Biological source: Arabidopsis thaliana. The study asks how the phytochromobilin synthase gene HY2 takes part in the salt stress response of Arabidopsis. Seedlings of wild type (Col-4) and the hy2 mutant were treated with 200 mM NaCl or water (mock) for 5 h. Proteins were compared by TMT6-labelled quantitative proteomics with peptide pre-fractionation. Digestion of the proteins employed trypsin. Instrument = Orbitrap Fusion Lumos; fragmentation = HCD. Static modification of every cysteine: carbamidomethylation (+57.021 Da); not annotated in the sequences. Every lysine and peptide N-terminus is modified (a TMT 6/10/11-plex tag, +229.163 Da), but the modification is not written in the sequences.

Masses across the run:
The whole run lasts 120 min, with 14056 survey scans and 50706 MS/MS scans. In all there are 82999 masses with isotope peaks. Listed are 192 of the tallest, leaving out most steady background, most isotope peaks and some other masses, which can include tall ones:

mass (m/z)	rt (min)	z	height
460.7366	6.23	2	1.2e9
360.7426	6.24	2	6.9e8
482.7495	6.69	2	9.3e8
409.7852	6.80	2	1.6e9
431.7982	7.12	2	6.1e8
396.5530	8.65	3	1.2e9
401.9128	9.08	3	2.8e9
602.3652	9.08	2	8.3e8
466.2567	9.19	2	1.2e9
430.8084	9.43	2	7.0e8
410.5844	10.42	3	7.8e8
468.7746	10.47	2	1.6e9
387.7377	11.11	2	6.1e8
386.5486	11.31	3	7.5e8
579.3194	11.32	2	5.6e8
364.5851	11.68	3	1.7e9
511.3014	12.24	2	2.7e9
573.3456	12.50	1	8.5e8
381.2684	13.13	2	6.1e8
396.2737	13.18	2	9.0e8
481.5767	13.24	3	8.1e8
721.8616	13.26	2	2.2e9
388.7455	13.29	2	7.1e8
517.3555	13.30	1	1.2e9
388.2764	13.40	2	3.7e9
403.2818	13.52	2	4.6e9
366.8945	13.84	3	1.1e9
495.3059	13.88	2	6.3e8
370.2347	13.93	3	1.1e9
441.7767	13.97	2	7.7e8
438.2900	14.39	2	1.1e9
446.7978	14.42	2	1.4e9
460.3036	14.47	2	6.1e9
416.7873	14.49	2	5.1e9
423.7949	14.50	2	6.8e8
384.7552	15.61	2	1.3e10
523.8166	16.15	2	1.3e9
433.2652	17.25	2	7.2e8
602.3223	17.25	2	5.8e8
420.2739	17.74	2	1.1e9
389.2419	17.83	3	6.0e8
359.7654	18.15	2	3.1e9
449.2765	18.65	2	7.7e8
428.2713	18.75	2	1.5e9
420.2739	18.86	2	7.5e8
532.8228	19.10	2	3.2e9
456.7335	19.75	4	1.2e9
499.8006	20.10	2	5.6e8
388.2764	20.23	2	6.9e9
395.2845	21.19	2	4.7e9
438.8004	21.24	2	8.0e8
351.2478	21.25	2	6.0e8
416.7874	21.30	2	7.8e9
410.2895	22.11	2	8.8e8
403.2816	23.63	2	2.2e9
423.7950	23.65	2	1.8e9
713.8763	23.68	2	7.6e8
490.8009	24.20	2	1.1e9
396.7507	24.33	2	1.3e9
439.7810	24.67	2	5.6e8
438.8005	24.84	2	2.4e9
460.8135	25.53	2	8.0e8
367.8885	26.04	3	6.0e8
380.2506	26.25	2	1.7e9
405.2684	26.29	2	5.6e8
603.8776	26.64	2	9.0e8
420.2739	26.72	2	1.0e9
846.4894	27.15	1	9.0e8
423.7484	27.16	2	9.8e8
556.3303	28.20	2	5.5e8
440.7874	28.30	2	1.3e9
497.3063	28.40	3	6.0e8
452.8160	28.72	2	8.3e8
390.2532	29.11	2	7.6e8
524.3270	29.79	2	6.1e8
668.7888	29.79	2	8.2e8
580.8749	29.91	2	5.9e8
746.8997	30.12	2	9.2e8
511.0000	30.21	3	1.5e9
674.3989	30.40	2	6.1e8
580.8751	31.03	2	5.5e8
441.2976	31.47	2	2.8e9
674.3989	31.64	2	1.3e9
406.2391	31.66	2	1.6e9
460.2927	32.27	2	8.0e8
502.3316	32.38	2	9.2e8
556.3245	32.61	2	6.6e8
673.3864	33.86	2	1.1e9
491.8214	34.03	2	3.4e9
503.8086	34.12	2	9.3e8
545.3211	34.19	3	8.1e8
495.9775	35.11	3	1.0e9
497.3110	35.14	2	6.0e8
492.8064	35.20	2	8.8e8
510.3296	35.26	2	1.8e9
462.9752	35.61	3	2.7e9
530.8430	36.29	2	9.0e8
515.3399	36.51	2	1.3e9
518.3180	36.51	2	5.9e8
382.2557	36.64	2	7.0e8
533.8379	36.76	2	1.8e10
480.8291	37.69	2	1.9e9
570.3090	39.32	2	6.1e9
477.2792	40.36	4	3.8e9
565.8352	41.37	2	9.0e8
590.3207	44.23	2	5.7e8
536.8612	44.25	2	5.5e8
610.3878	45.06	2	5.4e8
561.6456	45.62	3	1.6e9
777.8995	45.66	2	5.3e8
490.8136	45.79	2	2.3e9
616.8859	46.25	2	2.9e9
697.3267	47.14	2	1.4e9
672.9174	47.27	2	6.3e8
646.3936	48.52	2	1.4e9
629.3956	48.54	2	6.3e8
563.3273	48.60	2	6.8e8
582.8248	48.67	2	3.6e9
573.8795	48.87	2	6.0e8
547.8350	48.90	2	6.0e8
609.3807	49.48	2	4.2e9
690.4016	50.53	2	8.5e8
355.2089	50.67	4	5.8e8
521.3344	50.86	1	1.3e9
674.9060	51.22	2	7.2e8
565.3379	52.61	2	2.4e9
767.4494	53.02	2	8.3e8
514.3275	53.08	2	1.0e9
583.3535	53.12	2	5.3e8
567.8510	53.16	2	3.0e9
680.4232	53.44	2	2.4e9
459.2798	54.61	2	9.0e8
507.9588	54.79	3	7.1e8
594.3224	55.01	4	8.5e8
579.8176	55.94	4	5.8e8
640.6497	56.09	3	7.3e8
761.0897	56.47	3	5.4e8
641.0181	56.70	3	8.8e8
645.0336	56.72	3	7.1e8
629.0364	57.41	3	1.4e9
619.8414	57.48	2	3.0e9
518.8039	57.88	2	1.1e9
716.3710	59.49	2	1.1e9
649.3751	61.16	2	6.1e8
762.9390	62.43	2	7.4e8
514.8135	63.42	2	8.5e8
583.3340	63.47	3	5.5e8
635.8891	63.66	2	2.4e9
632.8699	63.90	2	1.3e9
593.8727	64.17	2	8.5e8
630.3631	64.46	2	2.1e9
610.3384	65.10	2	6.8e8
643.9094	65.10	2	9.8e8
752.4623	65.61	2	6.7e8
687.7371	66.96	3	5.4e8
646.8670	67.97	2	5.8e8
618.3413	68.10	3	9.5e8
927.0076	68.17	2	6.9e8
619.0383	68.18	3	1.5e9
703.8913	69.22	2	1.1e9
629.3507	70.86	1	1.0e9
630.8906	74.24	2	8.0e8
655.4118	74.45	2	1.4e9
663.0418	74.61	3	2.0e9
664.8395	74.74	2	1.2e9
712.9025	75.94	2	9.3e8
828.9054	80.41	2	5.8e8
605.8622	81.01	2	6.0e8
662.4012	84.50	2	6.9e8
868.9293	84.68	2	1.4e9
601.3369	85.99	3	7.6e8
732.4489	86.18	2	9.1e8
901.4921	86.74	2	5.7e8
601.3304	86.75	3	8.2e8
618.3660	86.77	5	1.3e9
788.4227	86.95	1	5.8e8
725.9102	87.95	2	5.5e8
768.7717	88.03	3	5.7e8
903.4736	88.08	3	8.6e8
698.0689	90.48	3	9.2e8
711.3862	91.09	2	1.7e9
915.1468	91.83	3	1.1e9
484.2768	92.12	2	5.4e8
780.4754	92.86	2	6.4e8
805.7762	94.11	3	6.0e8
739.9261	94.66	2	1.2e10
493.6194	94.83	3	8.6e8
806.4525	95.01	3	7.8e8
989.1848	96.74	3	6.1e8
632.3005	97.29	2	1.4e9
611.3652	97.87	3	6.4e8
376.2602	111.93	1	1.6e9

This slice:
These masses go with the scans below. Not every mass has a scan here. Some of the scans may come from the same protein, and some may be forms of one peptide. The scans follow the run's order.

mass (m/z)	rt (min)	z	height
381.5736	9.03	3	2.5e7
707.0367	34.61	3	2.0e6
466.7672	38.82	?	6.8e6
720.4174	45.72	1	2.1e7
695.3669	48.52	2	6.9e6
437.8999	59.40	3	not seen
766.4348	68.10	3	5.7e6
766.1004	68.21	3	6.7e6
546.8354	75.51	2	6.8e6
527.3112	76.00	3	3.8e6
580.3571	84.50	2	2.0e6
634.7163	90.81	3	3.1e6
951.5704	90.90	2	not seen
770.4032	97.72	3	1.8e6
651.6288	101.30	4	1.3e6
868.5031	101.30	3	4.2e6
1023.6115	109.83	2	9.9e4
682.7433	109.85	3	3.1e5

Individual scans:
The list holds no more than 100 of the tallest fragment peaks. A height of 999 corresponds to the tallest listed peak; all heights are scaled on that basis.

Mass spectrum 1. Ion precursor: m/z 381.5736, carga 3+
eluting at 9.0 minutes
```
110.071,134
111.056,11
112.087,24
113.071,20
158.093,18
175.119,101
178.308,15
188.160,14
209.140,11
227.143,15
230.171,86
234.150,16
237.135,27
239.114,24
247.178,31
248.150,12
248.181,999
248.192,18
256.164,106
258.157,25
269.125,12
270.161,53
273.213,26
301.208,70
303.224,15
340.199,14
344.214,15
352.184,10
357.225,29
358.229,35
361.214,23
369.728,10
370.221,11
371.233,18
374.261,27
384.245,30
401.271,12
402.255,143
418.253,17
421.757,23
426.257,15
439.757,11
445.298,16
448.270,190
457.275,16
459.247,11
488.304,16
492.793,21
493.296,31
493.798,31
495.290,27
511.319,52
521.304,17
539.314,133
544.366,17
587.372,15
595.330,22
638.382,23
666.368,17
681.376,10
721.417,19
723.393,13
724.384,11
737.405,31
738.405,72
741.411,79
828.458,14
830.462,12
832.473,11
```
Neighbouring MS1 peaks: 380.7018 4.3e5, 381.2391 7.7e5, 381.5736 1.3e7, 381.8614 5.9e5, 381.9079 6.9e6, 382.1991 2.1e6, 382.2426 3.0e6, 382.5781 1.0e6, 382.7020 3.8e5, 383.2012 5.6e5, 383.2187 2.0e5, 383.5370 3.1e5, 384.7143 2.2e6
Likeliest peptide: no confident match

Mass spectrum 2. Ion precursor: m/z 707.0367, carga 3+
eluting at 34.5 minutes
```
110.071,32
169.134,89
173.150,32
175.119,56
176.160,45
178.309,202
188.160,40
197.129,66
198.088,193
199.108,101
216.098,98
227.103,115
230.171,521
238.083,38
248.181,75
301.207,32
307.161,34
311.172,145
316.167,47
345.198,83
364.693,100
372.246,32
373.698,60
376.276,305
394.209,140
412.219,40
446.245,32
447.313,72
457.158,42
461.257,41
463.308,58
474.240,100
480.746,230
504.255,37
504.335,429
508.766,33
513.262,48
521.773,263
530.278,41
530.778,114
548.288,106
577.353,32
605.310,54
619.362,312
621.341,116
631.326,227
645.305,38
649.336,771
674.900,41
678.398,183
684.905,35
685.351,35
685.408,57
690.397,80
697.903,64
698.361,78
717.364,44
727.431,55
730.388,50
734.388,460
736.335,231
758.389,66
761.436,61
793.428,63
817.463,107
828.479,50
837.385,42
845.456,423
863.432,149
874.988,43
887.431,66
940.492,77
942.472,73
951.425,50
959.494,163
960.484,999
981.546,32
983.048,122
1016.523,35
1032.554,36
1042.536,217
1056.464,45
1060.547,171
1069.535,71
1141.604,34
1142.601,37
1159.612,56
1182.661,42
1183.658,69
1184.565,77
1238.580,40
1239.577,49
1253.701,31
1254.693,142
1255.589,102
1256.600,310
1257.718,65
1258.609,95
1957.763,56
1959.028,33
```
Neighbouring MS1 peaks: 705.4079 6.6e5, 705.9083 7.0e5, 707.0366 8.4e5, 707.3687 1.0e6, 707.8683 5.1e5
Likeliest peptide: SGSSTPVNTVPEN(deam)DGAK
Confidence in the match: confident, 99%
Source protein: Calcium-dependent lipid-binding protein (CLB, Q9LEX1)
Ions assigned: 169.134 int. PV-CO; 197.129 int. PV; 198.088 int. NT-H2O; 199.108 int. TP; 216.098 int. NT; 227.103 int. PE; 230.171 intact tag; 311.172 int. PVN; 376.276 y1; 412.219 int. TPVN; 447.313 y2; 457.158 int. PEN(deam)D; 461.257 b3; 480.746 y7²⁺; 504.335 y3; 530.278 y8²⁺; 548.288 b4; 619.362 y4; 621.341 a5; 631.326 b5-H2O; 649.336 b5; 717.364 y5-NH3; 734.388 y5; 817.463 a7; 845.456 b7; 863.432 y6; 942.472 b8-NH3; 959.494 b8; 960.484 y7; 1032.554 a9; 1042.536 b9-H2O; 1060.547 b9; 1141.604 b10-H2O; 1142.601 b10-NH3; 1159.612 b10

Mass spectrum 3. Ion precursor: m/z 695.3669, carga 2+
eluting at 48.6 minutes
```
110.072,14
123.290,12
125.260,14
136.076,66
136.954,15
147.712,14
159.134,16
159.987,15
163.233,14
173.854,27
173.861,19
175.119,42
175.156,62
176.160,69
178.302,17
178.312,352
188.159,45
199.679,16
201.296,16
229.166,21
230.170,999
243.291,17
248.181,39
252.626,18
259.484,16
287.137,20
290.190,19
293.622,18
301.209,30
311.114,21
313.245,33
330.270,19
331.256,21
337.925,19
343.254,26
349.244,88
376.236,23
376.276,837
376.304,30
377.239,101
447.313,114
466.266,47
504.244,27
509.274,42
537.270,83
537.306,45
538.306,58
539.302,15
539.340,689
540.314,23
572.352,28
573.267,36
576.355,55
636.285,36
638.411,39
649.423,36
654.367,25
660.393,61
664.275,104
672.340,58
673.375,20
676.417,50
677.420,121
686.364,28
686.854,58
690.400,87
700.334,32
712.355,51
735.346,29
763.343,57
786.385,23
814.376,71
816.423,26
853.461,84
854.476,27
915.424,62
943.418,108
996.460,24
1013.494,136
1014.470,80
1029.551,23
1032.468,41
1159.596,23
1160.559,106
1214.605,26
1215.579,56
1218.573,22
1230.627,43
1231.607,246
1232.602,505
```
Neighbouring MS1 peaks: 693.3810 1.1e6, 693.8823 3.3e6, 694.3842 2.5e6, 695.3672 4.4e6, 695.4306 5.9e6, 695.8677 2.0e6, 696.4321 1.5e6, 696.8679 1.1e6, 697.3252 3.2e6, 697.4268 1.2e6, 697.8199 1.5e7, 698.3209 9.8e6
Likeliest peptide: FCYNEAK
Confidence in the match: confident, 99%
Source protein: Protein TIC 214 (TIC214, P56785)
Ions assigned: 136.076 immonium Y; 230.170 intact tag; 349.244 a1; 376.276 y1; 377.239 b1; 447.313 y2; 509.274 a2; 537.270 b2; 576.355 y3; 672.340 a3; 673.375 y4-NH3; 686.364 precursor-H2O²⁺; 686.854 precursor-NH3²⁺; 690.400 y4; 700.334 b3; 786.385 a4; 814.376 b4; 853.461 y5; 915.424 a5; 943.418 b5; 1013.494 y6

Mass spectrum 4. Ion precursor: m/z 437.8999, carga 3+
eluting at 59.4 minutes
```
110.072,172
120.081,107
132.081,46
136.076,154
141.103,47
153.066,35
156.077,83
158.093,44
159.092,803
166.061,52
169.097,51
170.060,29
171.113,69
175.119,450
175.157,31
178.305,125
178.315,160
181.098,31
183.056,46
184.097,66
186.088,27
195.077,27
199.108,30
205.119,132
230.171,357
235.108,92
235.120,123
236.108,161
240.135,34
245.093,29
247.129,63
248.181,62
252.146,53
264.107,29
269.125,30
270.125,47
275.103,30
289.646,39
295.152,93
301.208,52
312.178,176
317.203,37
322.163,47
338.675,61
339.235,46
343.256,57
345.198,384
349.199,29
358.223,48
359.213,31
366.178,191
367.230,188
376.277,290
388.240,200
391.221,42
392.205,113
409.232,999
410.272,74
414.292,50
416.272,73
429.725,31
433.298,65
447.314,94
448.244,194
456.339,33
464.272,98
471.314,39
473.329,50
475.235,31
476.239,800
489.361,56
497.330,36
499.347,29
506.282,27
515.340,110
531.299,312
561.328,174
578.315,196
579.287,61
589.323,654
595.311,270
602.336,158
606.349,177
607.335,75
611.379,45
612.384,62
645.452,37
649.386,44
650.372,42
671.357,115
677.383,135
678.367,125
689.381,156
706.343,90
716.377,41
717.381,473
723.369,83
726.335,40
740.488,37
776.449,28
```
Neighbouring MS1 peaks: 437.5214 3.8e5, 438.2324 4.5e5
Likeliest peptide: DMLQWPHR
Confidence in the match: confident, 99%
Source protein: Calcium-dependent lipid-binding protein (CLB, Q9LEX1)
Ions assigned: 110.072 immonium H; 158.093 y1-NH3; 159.092 immonium W; 175.119 y1; 205.119 y3²⁺; 230.171 intact tag; 235.120 int. PH; 289.646 y4-NH3²⁺; 295.152 y2-NH3; 312.178 y2; 317.203 a1; 345.198 b1; 391.221 y3-H2O; 392.205 y3-NH3; 409.232 y3; 448.244 a2; 476.239 b2; 561.328 a3; 589.323 b3; 595.311 y4; 706.343 y5-NH3; 717.381 b4; 723.369 y5

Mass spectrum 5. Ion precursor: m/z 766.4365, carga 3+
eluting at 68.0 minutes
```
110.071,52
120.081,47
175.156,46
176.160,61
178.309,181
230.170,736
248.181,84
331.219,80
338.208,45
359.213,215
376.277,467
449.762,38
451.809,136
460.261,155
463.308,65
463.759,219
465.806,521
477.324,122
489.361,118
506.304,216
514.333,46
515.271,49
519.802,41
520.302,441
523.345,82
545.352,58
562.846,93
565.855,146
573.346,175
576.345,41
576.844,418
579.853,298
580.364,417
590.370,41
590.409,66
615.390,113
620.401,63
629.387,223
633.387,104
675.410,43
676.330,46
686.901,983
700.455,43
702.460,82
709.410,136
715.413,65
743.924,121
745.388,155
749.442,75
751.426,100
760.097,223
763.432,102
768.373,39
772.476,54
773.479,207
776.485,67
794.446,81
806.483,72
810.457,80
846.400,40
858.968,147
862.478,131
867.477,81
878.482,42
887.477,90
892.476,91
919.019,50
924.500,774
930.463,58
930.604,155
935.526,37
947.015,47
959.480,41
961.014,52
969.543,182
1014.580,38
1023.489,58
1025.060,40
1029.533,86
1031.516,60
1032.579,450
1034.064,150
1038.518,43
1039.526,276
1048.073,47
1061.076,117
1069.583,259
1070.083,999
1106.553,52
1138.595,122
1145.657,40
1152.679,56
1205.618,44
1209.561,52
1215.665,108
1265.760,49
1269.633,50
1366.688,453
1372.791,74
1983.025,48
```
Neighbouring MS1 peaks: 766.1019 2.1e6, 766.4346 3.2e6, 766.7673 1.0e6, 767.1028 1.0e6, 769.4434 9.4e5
Likeliest peptide: ETIKPMVDGGTEGFK via the M+1 peak
Confidence in the match: confident, 99%
Source protein: NEDD8-activating enzyme E1 catalytic subunit (ECR1, O65041)
Ions assigned: 120.081 immonium F; 230.170 intact tag; 331.219 a1; 359.213 b1; 376.277 y1; 460.261 b2; 465.806 b4²⁺; 514.333 b5²⁺; 523.345 y2; 545.352 a3; 573.346 b3; 579.853 b6²⁺; 580.364 y3; 629.387 b7²⁺; 686.901 b8²⁺; 709.410 y4; 715.413 b9²⁺; 743.924 b10²⁺; 760.097 precursor-H2O³⁺; 794.446 b11²⁺; 810.457 y5; 858.968 b12²⁺; 862.478 y12²⁺; 867.477 y6; 887.477 b13²⁺; 919.019 y13²⁺; 924.500 y7; 930.604 b4; 961.014 b14²⁺; 969.543 y14²⁺; 1039.526 y8; 1138.595 y9; 1269.633 y10; 1366.688 y11; 1372.791 b8

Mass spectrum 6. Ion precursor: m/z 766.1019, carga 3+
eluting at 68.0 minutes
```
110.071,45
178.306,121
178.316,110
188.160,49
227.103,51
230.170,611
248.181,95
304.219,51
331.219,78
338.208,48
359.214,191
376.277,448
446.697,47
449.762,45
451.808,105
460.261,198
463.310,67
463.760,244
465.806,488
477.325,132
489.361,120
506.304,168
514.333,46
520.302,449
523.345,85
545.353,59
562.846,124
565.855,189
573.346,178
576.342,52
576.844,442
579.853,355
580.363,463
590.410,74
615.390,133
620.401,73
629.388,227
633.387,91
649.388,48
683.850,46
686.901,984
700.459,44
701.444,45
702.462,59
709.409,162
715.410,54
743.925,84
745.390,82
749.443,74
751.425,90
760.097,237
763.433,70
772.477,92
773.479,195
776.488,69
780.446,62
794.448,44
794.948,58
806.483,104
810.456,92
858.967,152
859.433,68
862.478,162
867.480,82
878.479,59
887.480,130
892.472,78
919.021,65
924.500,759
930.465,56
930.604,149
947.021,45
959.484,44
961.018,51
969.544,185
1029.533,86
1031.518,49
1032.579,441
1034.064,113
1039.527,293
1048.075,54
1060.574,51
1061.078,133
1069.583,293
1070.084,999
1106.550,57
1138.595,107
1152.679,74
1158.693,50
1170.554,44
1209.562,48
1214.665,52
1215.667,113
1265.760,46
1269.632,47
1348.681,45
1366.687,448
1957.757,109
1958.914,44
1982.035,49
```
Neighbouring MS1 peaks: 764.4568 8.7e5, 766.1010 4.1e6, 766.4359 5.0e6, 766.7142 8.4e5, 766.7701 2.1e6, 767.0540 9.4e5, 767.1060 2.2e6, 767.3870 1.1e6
Likeliest peptide: ETIKPMVDGGTEGFK
Confidence in the match: confident, 99%
Source protein: NEDD8-activating enzyme E1 catalytic subunit (ECR1, O65041)
Ions assigned: 230.170 intact tag; 331.219 a1; 359.214 b1; 376.277 y1; 460.261 b2; 465.806 b4²⁺; 514.333 b5²⁺; 523.345 y2; 545.353 a3; 573.346 b3; 579.853 b6²⁺; 580.363 y3; 629.388 b7²⁺; 683.850 y11²⁺; 686.901 b8²⁺; 709.409 y4; 715.410 b9²⁺; 743.925 b10²⁺; 760.097 precursor-H2O³⁺; 794.448 b11²⁺; 794.948 b11²⁺ isotope; 810.456 y5; 858.967 b12²⁺; 862.478 y12²⁺; 867.480 y6; 878.479 b13-H2O²⁺; 887.480 b13²⁺; 919.021 y13²⁺; 924.500 y7; 930.604 b4; 961.018 b14²⁺; 969.544 y14²⁺; 1039.527 y8; 1138.595 y9; 1158.693 b6; 1269.632 y10; 1348.681 y11-H2O; 1366.687 y11

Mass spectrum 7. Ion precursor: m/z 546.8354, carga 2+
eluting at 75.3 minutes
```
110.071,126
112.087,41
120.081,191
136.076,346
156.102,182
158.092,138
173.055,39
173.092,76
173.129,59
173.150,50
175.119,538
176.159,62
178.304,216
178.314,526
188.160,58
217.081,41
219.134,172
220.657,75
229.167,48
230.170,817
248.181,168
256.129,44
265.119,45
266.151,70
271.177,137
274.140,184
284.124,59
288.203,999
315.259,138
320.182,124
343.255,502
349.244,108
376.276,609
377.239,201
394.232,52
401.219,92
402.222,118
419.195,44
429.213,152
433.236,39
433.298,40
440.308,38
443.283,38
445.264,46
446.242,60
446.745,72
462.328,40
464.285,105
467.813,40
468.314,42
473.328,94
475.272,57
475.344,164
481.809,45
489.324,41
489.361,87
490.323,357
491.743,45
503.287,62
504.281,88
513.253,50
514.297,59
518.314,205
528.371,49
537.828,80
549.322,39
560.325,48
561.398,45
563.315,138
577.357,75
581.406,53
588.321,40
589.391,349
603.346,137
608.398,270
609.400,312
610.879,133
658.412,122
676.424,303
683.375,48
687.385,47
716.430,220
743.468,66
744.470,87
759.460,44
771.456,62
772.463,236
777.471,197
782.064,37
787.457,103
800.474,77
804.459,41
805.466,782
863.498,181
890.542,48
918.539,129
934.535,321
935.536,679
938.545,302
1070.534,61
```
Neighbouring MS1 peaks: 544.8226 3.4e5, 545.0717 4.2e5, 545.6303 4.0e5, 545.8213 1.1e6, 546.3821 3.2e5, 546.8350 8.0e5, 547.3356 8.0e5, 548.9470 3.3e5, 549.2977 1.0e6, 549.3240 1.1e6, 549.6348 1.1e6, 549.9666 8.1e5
Likeliest peptide: FLVSELR
Confidence in the match: confident, 99%
Source protein: Protein TIC 214 (TIC214, P56785)
Ions assigned: 112.087 immonium R-NH3; 120.081 immonium F; 158.092 y1-NH3; 175.119 y1; 230.170 intact tag; 271.177 y2-NH3; 288.203 y2; 349.244 a1; 377.239 b1; 462.328 a2; 490.323 b2; 504.281 y4; 537.828 precursor-H2O²⁺; 561.398 a3; 589.391 b3; 603.346 y5; 658.412 b4-H2O; 676.424 b4; 716.430 y6; 777.471 a5; 787.457 b5-H2O; 805.466 b5

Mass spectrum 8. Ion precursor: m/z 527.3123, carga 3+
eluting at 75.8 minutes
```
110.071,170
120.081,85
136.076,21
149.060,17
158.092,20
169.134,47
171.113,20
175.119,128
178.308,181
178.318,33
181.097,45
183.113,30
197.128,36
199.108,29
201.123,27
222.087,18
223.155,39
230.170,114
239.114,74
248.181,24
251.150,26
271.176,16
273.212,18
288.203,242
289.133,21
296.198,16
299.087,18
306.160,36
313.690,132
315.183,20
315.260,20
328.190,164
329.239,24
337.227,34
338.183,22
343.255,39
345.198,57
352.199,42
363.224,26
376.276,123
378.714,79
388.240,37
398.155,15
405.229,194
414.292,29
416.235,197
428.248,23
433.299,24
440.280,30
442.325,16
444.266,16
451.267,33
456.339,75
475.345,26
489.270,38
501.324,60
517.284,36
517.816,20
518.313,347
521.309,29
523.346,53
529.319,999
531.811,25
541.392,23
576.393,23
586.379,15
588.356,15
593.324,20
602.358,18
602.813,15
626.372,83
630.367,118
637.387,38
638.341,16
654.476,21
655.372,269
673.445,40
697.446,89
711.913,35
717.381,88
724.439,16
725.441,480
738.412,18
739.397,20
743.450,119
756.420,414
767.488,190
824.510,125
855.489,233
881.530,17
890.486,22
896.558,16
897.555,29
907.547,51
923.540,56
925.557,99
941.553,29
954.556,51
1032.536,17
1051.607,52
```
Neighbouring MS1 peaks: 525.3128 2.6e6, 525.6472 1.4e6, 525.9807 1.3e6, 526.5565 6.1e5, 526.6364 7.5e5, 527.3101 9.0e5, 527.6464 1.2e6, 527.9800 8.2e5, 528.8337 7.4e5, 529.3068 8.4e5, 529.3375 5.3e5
Likeliest peptide: DALPVVTHIVMR
Confidence in the match: confident, 99%
Source protein: hypothetical protein (AXX17_At3g17720, A0A384KE43)
Ions assigned: 110.071 immonium H; 158.092 y1-NH3; 169.134 int. PV-CO; 175.119 y1; 183.113 int. VT-H2O; 197.128 int. PV; 201.123 int. VT; 230.170 intact tag; 239.114 int. TH; 251.150 y4-NH3²⁺; 289.133 y2-NH3; 296.198 int. PVV; 306.160 y2; 328.190 y5²⁺; 338.183 int. VTH; 345.198 b1; 352.199 int. THI; 378.714 y6²⁺; 388.240 a2; 405.229 y3; 416.235 b2; 428.248 y7²⁺; 451.267 int. VTHI; 501.324 a3; 518.313 y4; 521.309 precursor-H2O³⁺; 529.319 b3; 531.811 b8²⁺; 588.356 b9²⁺; 626.372 b4; 638.341 y5-NH3; 655.372 y5; 697.446 a5; 725.441 b5; 738.412 y6-H2O; 739.397 y6-NH3; 756.420 y6; 824.510 b6; 855.489 y7; 907.547 b7-H2O; 925.557 b7; 954.556 y8; 1051.607 y9

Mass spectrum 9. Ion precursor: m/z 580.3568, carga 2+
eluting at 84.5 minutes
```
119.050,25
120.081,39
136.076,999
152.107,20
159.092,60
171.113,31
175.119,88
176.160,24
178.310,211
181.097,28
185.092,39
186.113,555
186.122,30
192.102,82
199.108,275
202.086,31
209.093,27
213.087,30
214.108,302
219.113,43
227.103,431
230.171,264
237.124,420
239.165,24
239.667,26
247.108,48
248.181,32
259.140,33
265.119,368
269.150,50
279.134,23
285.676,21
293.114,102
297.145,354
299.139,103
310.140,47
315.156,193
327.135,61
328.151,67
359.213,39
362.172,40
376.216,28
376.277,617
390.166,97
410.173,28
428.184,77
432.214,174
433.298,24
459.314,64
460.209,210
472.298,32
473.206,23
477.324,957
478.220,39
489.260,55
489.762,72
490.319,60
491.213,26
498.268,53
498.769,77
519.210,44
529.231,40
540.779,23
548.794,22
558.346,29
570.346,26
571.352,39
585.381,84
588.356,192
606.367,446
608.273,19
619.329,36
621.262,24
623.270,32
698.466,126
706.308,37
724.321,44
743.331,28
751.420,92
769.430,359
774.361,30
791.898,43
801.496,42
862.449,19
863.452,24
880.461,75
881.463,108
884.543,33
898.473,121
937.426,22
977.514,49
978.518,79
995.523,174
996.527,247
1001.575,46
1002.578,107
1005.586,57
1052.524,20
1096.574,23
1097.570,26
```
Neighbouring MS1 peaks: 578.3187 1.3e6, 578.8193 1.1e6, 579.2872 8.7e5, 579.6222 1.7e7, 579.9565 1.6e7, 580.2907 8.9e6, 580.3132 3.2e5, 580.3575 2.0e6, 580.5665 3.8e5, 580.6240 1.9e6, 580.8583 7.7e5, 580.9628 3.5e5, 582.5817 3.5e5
Likeliest peptide: EILLWTR
Confidence in the match: tentative, 50%
Also possible: none of these, tentative, 50%
Source protein: Uncharacterized protein At5g16550 (MQK4.29, Q94EY7), if the peptide is right
Ions assigned: 159.092 immonium W; 175.119 y1; 230.171 intact tag; 259.140 y2-NH3; 359.213 b1; 472.298 b2; 571.352 precursor-H2O²⁺; 585.381 b3; 698.466 b4; 801.496 y6; 884.543 b5

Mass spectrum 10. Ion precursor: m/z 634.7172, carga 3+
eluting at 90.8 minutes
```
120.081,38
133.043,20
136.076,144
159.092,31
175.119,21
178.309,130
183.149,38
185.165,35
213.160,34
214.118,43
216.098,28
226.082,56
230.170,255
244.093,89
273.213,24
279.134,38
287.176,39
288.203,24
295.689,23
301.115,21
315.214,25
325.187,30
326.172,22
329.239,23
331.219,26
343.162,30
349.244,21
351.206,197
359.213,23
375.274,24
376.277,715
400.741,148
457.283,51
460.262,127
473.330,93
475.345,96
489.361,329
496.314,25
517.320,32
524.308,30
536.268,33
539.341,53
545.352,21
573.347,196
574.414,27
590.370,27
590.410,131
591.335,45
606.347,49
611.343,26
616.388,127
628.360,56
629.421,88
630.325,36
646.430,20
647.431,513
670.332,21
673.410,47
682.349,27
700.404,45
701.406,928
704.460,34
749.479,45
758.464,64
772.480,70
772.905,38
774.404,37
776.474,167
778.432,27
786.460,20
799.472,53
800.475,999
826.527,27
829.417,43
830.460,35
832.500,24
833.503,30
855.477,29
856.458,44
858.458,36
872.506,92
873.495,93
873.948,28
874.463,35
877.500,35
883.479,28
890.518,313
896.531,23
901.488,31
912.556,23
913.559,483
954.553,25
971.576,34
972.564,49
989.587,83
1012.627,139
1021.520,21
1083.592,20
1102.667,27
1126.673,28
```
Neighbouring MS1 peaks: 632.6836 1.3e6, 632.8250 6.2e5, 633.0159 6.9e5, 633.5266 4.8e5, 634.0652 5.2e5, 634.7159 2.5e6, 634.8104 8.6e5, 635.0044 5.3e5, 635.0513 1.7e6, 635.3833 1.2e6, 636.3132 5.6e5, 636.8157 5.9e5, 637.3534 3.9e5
Likeliest peptide: TELQVLVNEGTLK
Confidence in the match: confident, 99%
Source protein: Pumilio homolog 24 (APUM24, Q9LRZ3)
Ions assigned: 185.165 int. VL-CO; 213.160 int. VL; 214.118 int. VN; 216.098 int. NE-CO; 226.082 int. NE-H2O; 230.170 intact tag; 244.093 int. NE; 301.115 int. NEG; 315.214 y4-H2O²⁺; 331.219 b1; 343.162 int. VNE; 376.277 y1; 460.262 b2; 489.361 y2; 545.352 a3; 573.347 b3; 590.410 y3; 629.421 y4-H2O; 647.431 y4; 673.410 a4; 701.406 b4; 758.464 y5-H2O; 772.480 a5; 776.474 y5; 786.460 y12²⁺; 800.475 b5; 872.506 y6-H2O; 873.495 y6-NH3; 890.518 y6; 896.531 b6-NH3; 913.559 b6; 971.576 y7-H2O; 972.564 y7-NH3; 989.587 y7; 1012.627 b7; 1102.667 y8; 1126.673 b8

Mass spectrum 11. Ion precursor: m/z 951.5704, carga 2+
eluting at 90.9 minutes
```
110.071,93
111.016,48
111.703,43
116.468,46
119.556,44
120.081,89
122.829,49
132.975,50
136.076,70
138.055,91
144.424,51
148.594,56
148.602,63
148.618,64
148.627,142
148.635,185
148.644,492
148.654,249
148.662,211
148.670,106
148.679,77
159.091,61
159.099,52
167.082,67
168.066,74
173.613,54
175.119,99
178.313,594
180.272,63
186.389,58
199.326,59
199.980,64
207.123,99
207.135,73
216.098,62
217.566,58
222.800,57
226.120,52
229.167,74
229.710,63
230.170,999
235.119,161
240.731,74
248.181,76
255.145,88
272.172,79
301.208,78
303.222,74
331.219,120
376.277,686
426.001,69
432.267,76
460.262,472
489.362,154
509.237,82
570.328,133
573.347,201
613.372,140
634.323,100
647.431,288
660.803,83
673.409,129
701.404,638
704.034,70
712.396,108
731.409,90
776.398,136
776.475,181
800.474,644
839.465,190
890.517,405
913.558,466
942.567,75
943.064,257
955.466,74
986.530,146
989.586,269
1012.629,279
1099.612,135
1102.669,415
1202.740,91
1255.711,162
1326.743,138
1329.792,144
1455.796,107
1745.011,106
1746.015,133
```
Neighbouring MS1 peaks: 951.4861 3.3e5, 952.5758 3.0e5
Same neutral mass as scan 10, in a different charge state and at about the same time. Recurring here: scan 10's b7, y1, y2, y4, y5, y6, y7 and y8.
Likeliest peptide: TELQVLVNEGTLK
Confidence in the match: confident, 99%
Source protein: Pumilio homolog 24 (APUM24, Q9LRZ3)
Ions assigned: 230.170 intact tag; 303.222 a1; 331.219 b1; 376.277 y1; 432.267 a2; 460.262 b2; 489.362 y2; 573.347 b3; 647.431 y4; 673.409 a4; 701.404 b4; 776.475 y5; 800.474 b5; 890.517 y6; 913.558 b6; 942.567 precursor-H2O²⁺; 943.064 precursor-NH3²⁺; 989.586 y7; 1012.629 b7; 1102.669 y8; 1255.711 b9; 1329.792 y10

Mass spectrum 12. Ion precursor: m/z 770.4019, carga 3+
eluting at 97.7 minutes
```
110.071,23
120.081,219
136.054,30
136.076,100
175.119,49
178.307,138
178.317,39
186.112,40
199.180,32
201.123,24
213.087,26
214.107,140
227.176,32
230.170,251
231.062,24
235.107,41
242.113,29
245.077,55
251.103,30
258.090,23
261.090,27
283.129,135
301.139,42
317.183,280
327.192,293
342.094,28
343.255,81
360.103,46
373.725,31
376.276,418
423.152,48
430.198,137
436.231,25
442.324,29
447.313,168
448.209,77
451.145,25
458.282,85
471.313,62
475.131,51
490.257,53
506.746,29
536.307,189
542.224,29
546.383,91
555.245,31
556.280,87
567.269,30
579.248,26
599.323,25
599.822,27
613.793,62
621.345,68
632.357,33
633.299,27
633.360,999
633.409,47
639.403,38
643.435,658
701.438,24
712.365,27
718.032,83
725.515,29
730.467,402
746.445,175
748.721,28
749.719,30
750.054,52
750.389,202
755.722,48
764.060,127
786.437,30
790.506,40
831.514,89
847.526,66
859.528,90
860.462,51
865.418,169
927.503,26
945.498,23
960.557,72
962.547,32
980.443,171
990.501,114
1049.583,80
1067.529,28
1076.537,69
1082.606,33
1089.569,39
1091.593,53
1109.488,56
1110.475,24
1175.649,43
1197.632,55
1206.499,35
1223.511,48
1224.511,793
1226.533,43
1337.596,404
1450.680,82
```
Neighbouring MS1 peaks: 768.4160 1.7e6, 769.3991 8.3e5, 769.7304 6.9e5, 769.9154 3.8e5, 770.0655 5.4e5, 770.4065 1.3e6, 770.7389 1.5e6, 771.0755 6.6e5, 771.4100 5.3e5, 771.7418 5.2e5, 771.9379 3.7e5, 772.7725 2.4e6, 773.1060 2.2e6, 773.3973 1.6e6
Likeliest peptide: LDYEDDEDLILLPCK
Confidence in the match: fairly confident, 90%
Source protein: E3 ubiquitin ligase BIG BROTHER-related (BBR, Q9LT17)
Ions assigned: 136.076 immonium Y; 199.180 int. LI-CO; 227.176 int. LI; 230.170 intact tag; 231.062 int. DD; 245.077 int. ED; 258.090 int. PC; 317.183 y3²⁺; 342.094 int. EDD-H2O; 343.255 b1; 360.103 int. EDD; 373.725 y4²⁺; 376.276 y1; 458.282 b2; 475.131 int. DDED; 536.307 y2; 621.345 b3; 633.360 y3; 746.445 y4; 750.389 b4; 859.528 y5; 865.418 b5; 980.443 b6; 1109.488 b7; 1206.499 b8-H2O; 1224.511 b8; 1337.596 b9; 1450.680 b10

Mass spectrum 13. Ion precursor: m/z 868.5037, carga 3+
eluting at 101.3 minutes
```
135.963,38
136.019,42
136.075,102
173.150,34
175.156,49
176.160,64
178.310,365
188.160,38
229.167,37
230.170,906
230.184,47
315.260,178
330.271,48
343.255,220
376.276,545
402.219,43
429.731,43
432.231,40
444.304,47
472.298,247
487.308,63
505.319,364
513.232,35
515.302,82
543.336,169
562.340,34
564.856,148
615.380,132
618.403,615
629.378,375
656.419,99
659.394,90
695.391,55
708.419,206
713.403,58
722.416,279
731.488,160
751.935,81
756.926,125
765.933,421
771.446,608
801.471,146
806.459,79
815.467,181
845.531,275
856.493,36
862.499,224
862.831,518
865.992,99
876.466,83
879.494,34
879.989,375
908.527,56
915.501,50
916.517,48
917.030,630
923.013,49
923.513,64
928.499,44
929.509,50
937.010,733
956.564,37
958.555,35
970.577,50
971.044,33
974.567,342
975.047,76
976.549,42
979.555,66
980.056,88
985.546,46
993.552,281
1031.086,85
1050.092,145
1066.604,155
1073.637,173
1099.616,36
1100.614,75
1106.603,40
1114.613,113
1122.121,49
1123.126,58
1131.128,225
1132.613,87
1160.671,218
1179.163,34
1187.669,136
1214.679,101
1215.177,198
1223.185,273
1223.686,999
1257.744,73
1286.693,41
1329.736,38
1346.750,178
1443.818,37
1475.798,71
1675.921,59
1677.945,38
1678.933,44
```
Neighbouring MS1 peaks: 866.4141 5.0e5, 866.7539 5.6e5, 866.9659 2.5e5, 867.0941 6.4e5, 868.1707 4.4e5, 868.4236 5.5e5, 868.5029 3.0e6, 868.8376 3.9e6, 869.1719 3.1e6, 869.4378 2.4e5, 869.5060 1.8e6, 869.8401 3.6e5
Likeliest peptide: IEALDKEWSVENILEK
Confidence in the match: confident, 99%
Source protein: Protein TIC 214 (TIC214, P56785)
Ions assigned: 230.170 intact tag; 315.260 a1; 343.255 b1; 376.276 y1; 444.304 a2; 472.298 b2; 487.308 y2-H2O; 505.319 y2; 543.336 b3; 564.856 b6²⁺; 618.403 y3; 629.378 b7²⁺; 656.419 b4; 722.416 b8²⁺; 731.488 y4; 756.926 b9-H2O²⁺; 765.933 b9²⁺; 771.446 b5; 806.459 b10-H2O²⁺; 815.467 b10²⁺; 845.531 y5; 862.499 precursor-H2O³⁺; 862.831 precursor-NH3³⁺; 879.989 b11²⁺; 917.030 y11²⁺; 928.499 b12-NH3²⁺; 937.010 b12²⁺; 956.564 y6-H2O; 974.567 y6; 993.552 b13²⁺; 1031.086 y13²⁺; 1050.092 b14²⁺; 1066.604 y14²⁺; 1073.637 y7; 1114.613 b15²⁺; 1122.121 y15-H2O²⁺; 1131.128 y15²⁺; 1160.671 y8; 1257.744 b7; 1329.736 y9-NH3; 1346.750 y9; 1443.818 b8; 1475.798 y10

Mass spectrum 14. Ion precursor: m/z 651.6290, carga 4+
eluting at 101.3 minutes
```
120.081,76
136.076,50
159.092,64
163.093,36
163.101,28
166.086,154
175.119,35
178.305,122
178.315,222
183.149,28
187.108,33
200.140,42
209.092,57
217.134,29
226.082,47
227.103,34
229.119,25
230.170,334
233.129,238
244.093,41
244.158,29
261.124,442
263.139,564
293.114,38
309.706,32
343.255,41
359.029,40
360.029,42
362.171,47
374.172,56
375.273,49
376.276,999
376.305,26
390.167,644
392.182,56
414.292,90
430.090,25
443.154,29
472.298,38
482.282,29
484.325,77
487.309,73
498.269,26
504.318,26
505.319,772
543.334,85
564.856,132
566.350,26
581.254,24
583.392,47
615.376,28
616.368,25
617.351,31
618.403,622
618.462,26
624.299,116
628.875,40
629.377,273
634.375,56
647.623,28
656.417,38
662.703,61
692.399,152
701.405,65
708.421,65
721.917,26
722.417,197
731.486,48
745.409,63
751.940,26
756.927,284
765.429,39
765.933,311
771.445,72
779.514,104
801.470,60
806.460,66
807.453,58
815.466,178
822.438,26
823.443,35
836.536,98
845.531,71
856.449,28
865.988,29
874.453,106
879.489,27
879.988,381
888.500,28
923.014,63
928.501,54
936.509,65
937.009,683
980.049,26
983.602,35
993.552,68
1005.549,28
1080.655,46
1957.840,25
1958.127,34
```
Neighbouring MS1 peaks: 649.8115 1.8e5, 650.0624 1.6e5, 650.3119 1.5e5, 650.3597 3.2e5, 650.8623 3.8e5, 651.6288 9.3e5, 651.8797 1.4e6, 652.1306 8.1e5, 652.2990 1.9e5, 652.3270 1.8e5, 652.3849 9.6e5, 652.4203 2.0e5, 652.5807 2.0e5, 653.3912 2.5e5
Same neutral mass as scan 13, at another charge and at about the same time. Shared peaks include scan 13's b11²⁺, b12²⁺, b13²⁺, y1, y2, y3, y4 and y5.
Likeliest peptide: IEALDKEWSVENILEK
Confidence in the match: confident, 99%
Source protein: Protein TIC 214 (TIC214, P56785)
Ions assigned: 159.092 immonium W; 187.108 int. SV; 226.082 int. EN-H2O; 229.119 int. LD; 230.170 intact tag; 244.093 int. EN; 244.158 y2-H2O²⁺; 309.706 y3²⁺; 343.255 b1; 376.276 y1; 472.298 b2; 487.309 y2-H2O; 505.319 y2; 543.334 b3; 564.856 b6²⁺; 618.403 y3; 629.377 b7²⁺; 656.417 b4; 722.417 b8²⁺; 731.486 y4; 756.927 b9-H2O²⁺; 765.933 b9²⁺; 771.445 b5; 806.460 b10-H2O²⁺; 815.466 b10²⁺; 845.531 y5; 879.988 b11²⁺; 928.501 b12-NH3²⁺; 937.009 b12²⁺; 993.552 b13²⁺

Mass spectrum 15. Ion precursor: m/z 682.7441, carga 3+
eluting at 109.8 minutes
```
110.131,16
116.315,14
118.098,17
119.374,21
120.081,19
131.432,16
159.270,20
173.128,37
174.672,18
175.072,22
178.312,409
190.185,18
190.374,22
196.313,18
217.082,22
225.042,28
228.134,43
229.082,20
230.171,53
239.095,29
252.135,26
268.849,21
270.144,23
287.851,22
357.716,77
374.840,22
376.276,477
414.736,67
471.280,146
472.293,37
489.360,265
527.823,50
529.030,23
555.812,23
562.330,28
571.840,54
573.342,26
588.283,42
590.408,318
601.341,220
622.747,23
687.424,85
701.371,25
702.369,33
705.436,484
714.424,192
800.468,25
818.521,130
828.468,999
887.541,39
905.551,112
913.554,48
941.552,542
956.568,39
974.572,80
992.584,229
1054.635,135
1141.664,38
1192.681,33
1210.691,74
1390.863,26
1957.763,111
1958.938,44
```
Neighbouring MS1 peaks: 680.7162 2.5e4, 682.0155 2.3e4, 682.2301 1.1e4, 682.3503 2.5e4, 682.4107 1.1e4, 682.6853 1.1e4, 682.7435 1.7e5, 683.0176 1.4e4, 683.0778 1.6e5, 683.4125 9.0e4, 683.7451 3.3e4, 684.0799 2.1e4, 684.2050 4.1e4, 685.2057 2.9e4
Likeliest peptide: ELELNLLSSLDTLK
Confidence in the match: confident, 99%
Source protein: Calcium-dependent lipid-binding protein (CLB, Q9LEX1)
Ions assigned: 175.072 int. SS; 217.082 int. DT; 228.134 int. LN; 230.171 intact tag; 376.276 y1; 472.293 b2; 489.360 y2; 573.342 a3; 590.408 y3; 601.341 b3; 687.424 y4-H2O; 705.436 y4; 714.424 b4; 800.468 a5; 818.521 y5; 828.468 b5; 887.541 y6-H2O; 905.551 y6; 913.554 a6; 941.552 b6; 974.572 y7-H2O; 992.584 y7; 1054.635 b7; 1141.664 b8; 1210.691 b9-H2O

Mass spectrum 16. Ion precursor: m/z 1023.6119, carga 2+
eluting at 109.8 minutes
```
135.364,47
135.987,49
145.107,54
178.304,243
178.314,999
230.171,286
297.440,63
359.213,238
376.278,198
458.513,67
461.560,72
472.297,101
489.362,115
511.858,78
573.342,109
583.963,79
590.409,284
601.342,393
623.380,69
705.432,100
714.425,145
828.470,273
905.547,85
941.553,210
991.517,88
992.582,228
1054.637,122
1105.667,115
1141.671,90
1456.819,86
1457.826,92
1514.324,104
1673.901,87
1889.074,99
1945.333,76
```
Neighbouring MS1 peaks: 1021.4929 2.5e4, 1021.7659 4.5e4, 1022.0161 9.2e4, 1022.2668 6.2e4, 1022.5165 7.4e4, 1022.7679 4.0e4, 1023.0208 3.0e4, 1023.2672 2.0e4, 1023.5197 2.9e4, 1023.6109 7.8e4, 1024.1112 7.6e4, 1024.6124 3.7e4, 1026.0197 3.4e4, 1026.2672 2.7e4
The same neutral mass as scan 15, in a different charge state and at about the same time. Shared peaks include that scan's b7, b8, y1, y2, y3, y4, y6 and y7.
Likeliest peptide: ELELNLLSSLDTLK
Confidence in the match: confident, 99%
Source protein: Calcium-dependent lipid-binding protein (CLB, Q9LEX1)
Ions assigned: 230.171 intact tag; 359.213 b1; 376.278 y1; 472.297 b2; 489.362 y2; 573.342 a3; 590.409 y3; 601.342 b3; 705.432 y4; 714.425 b4; 828.470 b5; 905.547 y6; 941.553 b6; 992.582 y7; 1054.637 b7; 1105.667 y8; 1141.671 b8; 1456.819 b11; 1457.826 b11 isotope

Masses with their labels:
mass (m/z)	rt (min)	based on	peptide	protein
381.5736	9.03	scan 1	no label	-
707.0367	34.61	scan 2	SGSSTPVNTVPEN(deam)DGAK	CLB
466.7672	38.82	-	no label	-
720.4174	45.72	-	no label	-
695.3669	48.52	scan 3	FCYNEAK	TIC214
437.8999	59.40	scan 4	DMLQWPHR	CLB
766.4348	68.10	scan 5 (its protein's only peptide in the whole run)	ETIKPMVDGGTEGFK via the M+1 peak	ECR1 (rests on one peptide)
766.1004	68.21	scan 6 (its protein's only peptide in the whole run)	ETIKPMVDGGTEGFK	ECR1 (rests on one peptide)
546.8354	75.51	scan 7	FLVSELR	TIC214
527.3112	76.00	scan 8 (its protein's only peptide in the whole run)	DALPVVTHIVMR	hypothetical protein (A0A384KE43) (rests on one peptide)
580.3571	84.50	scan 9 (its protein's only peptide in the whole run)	EILLWTR (uncertain)	MQK4.29, if the peptide is right (rests on one peptide)
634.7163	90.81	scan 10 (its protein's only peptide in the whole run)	TELQVLVNEGTLK	APUM24 (rests on one peptide)
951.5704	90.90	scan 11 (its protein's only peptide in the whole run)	TELQVLVNEGTLK	APUM24 (rests on one peptide)
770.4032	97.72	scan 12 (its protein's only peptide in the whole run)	LDYEDDEDLILLPCK	BBR (rests on one peptide)
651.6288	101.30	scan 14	IEALDKEWSVENILEK	TIC214
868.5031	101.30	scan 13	IEALDKEWSVENILEK	TIC214
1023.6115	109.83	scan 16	ELELNLLSSLDTLK	CLB
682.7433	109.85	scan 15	ELELNLLSSLDTLK	CLB

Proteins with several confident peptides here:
- Scans 2, 4, 15 and 16: 3 peptides of Calcium-dependent lipid-binding protein (CLB, Q9LEX1). These scans cover residues 235-242, 359-372 and 492-508 of its 510 residues.
- Scans 3, 7, 13 and 14: 3 peptides of Protein TIC 214 (TIC214, P56785). These scans cover residues 215-221, 452-467 and 471-477 of its 1786 residues.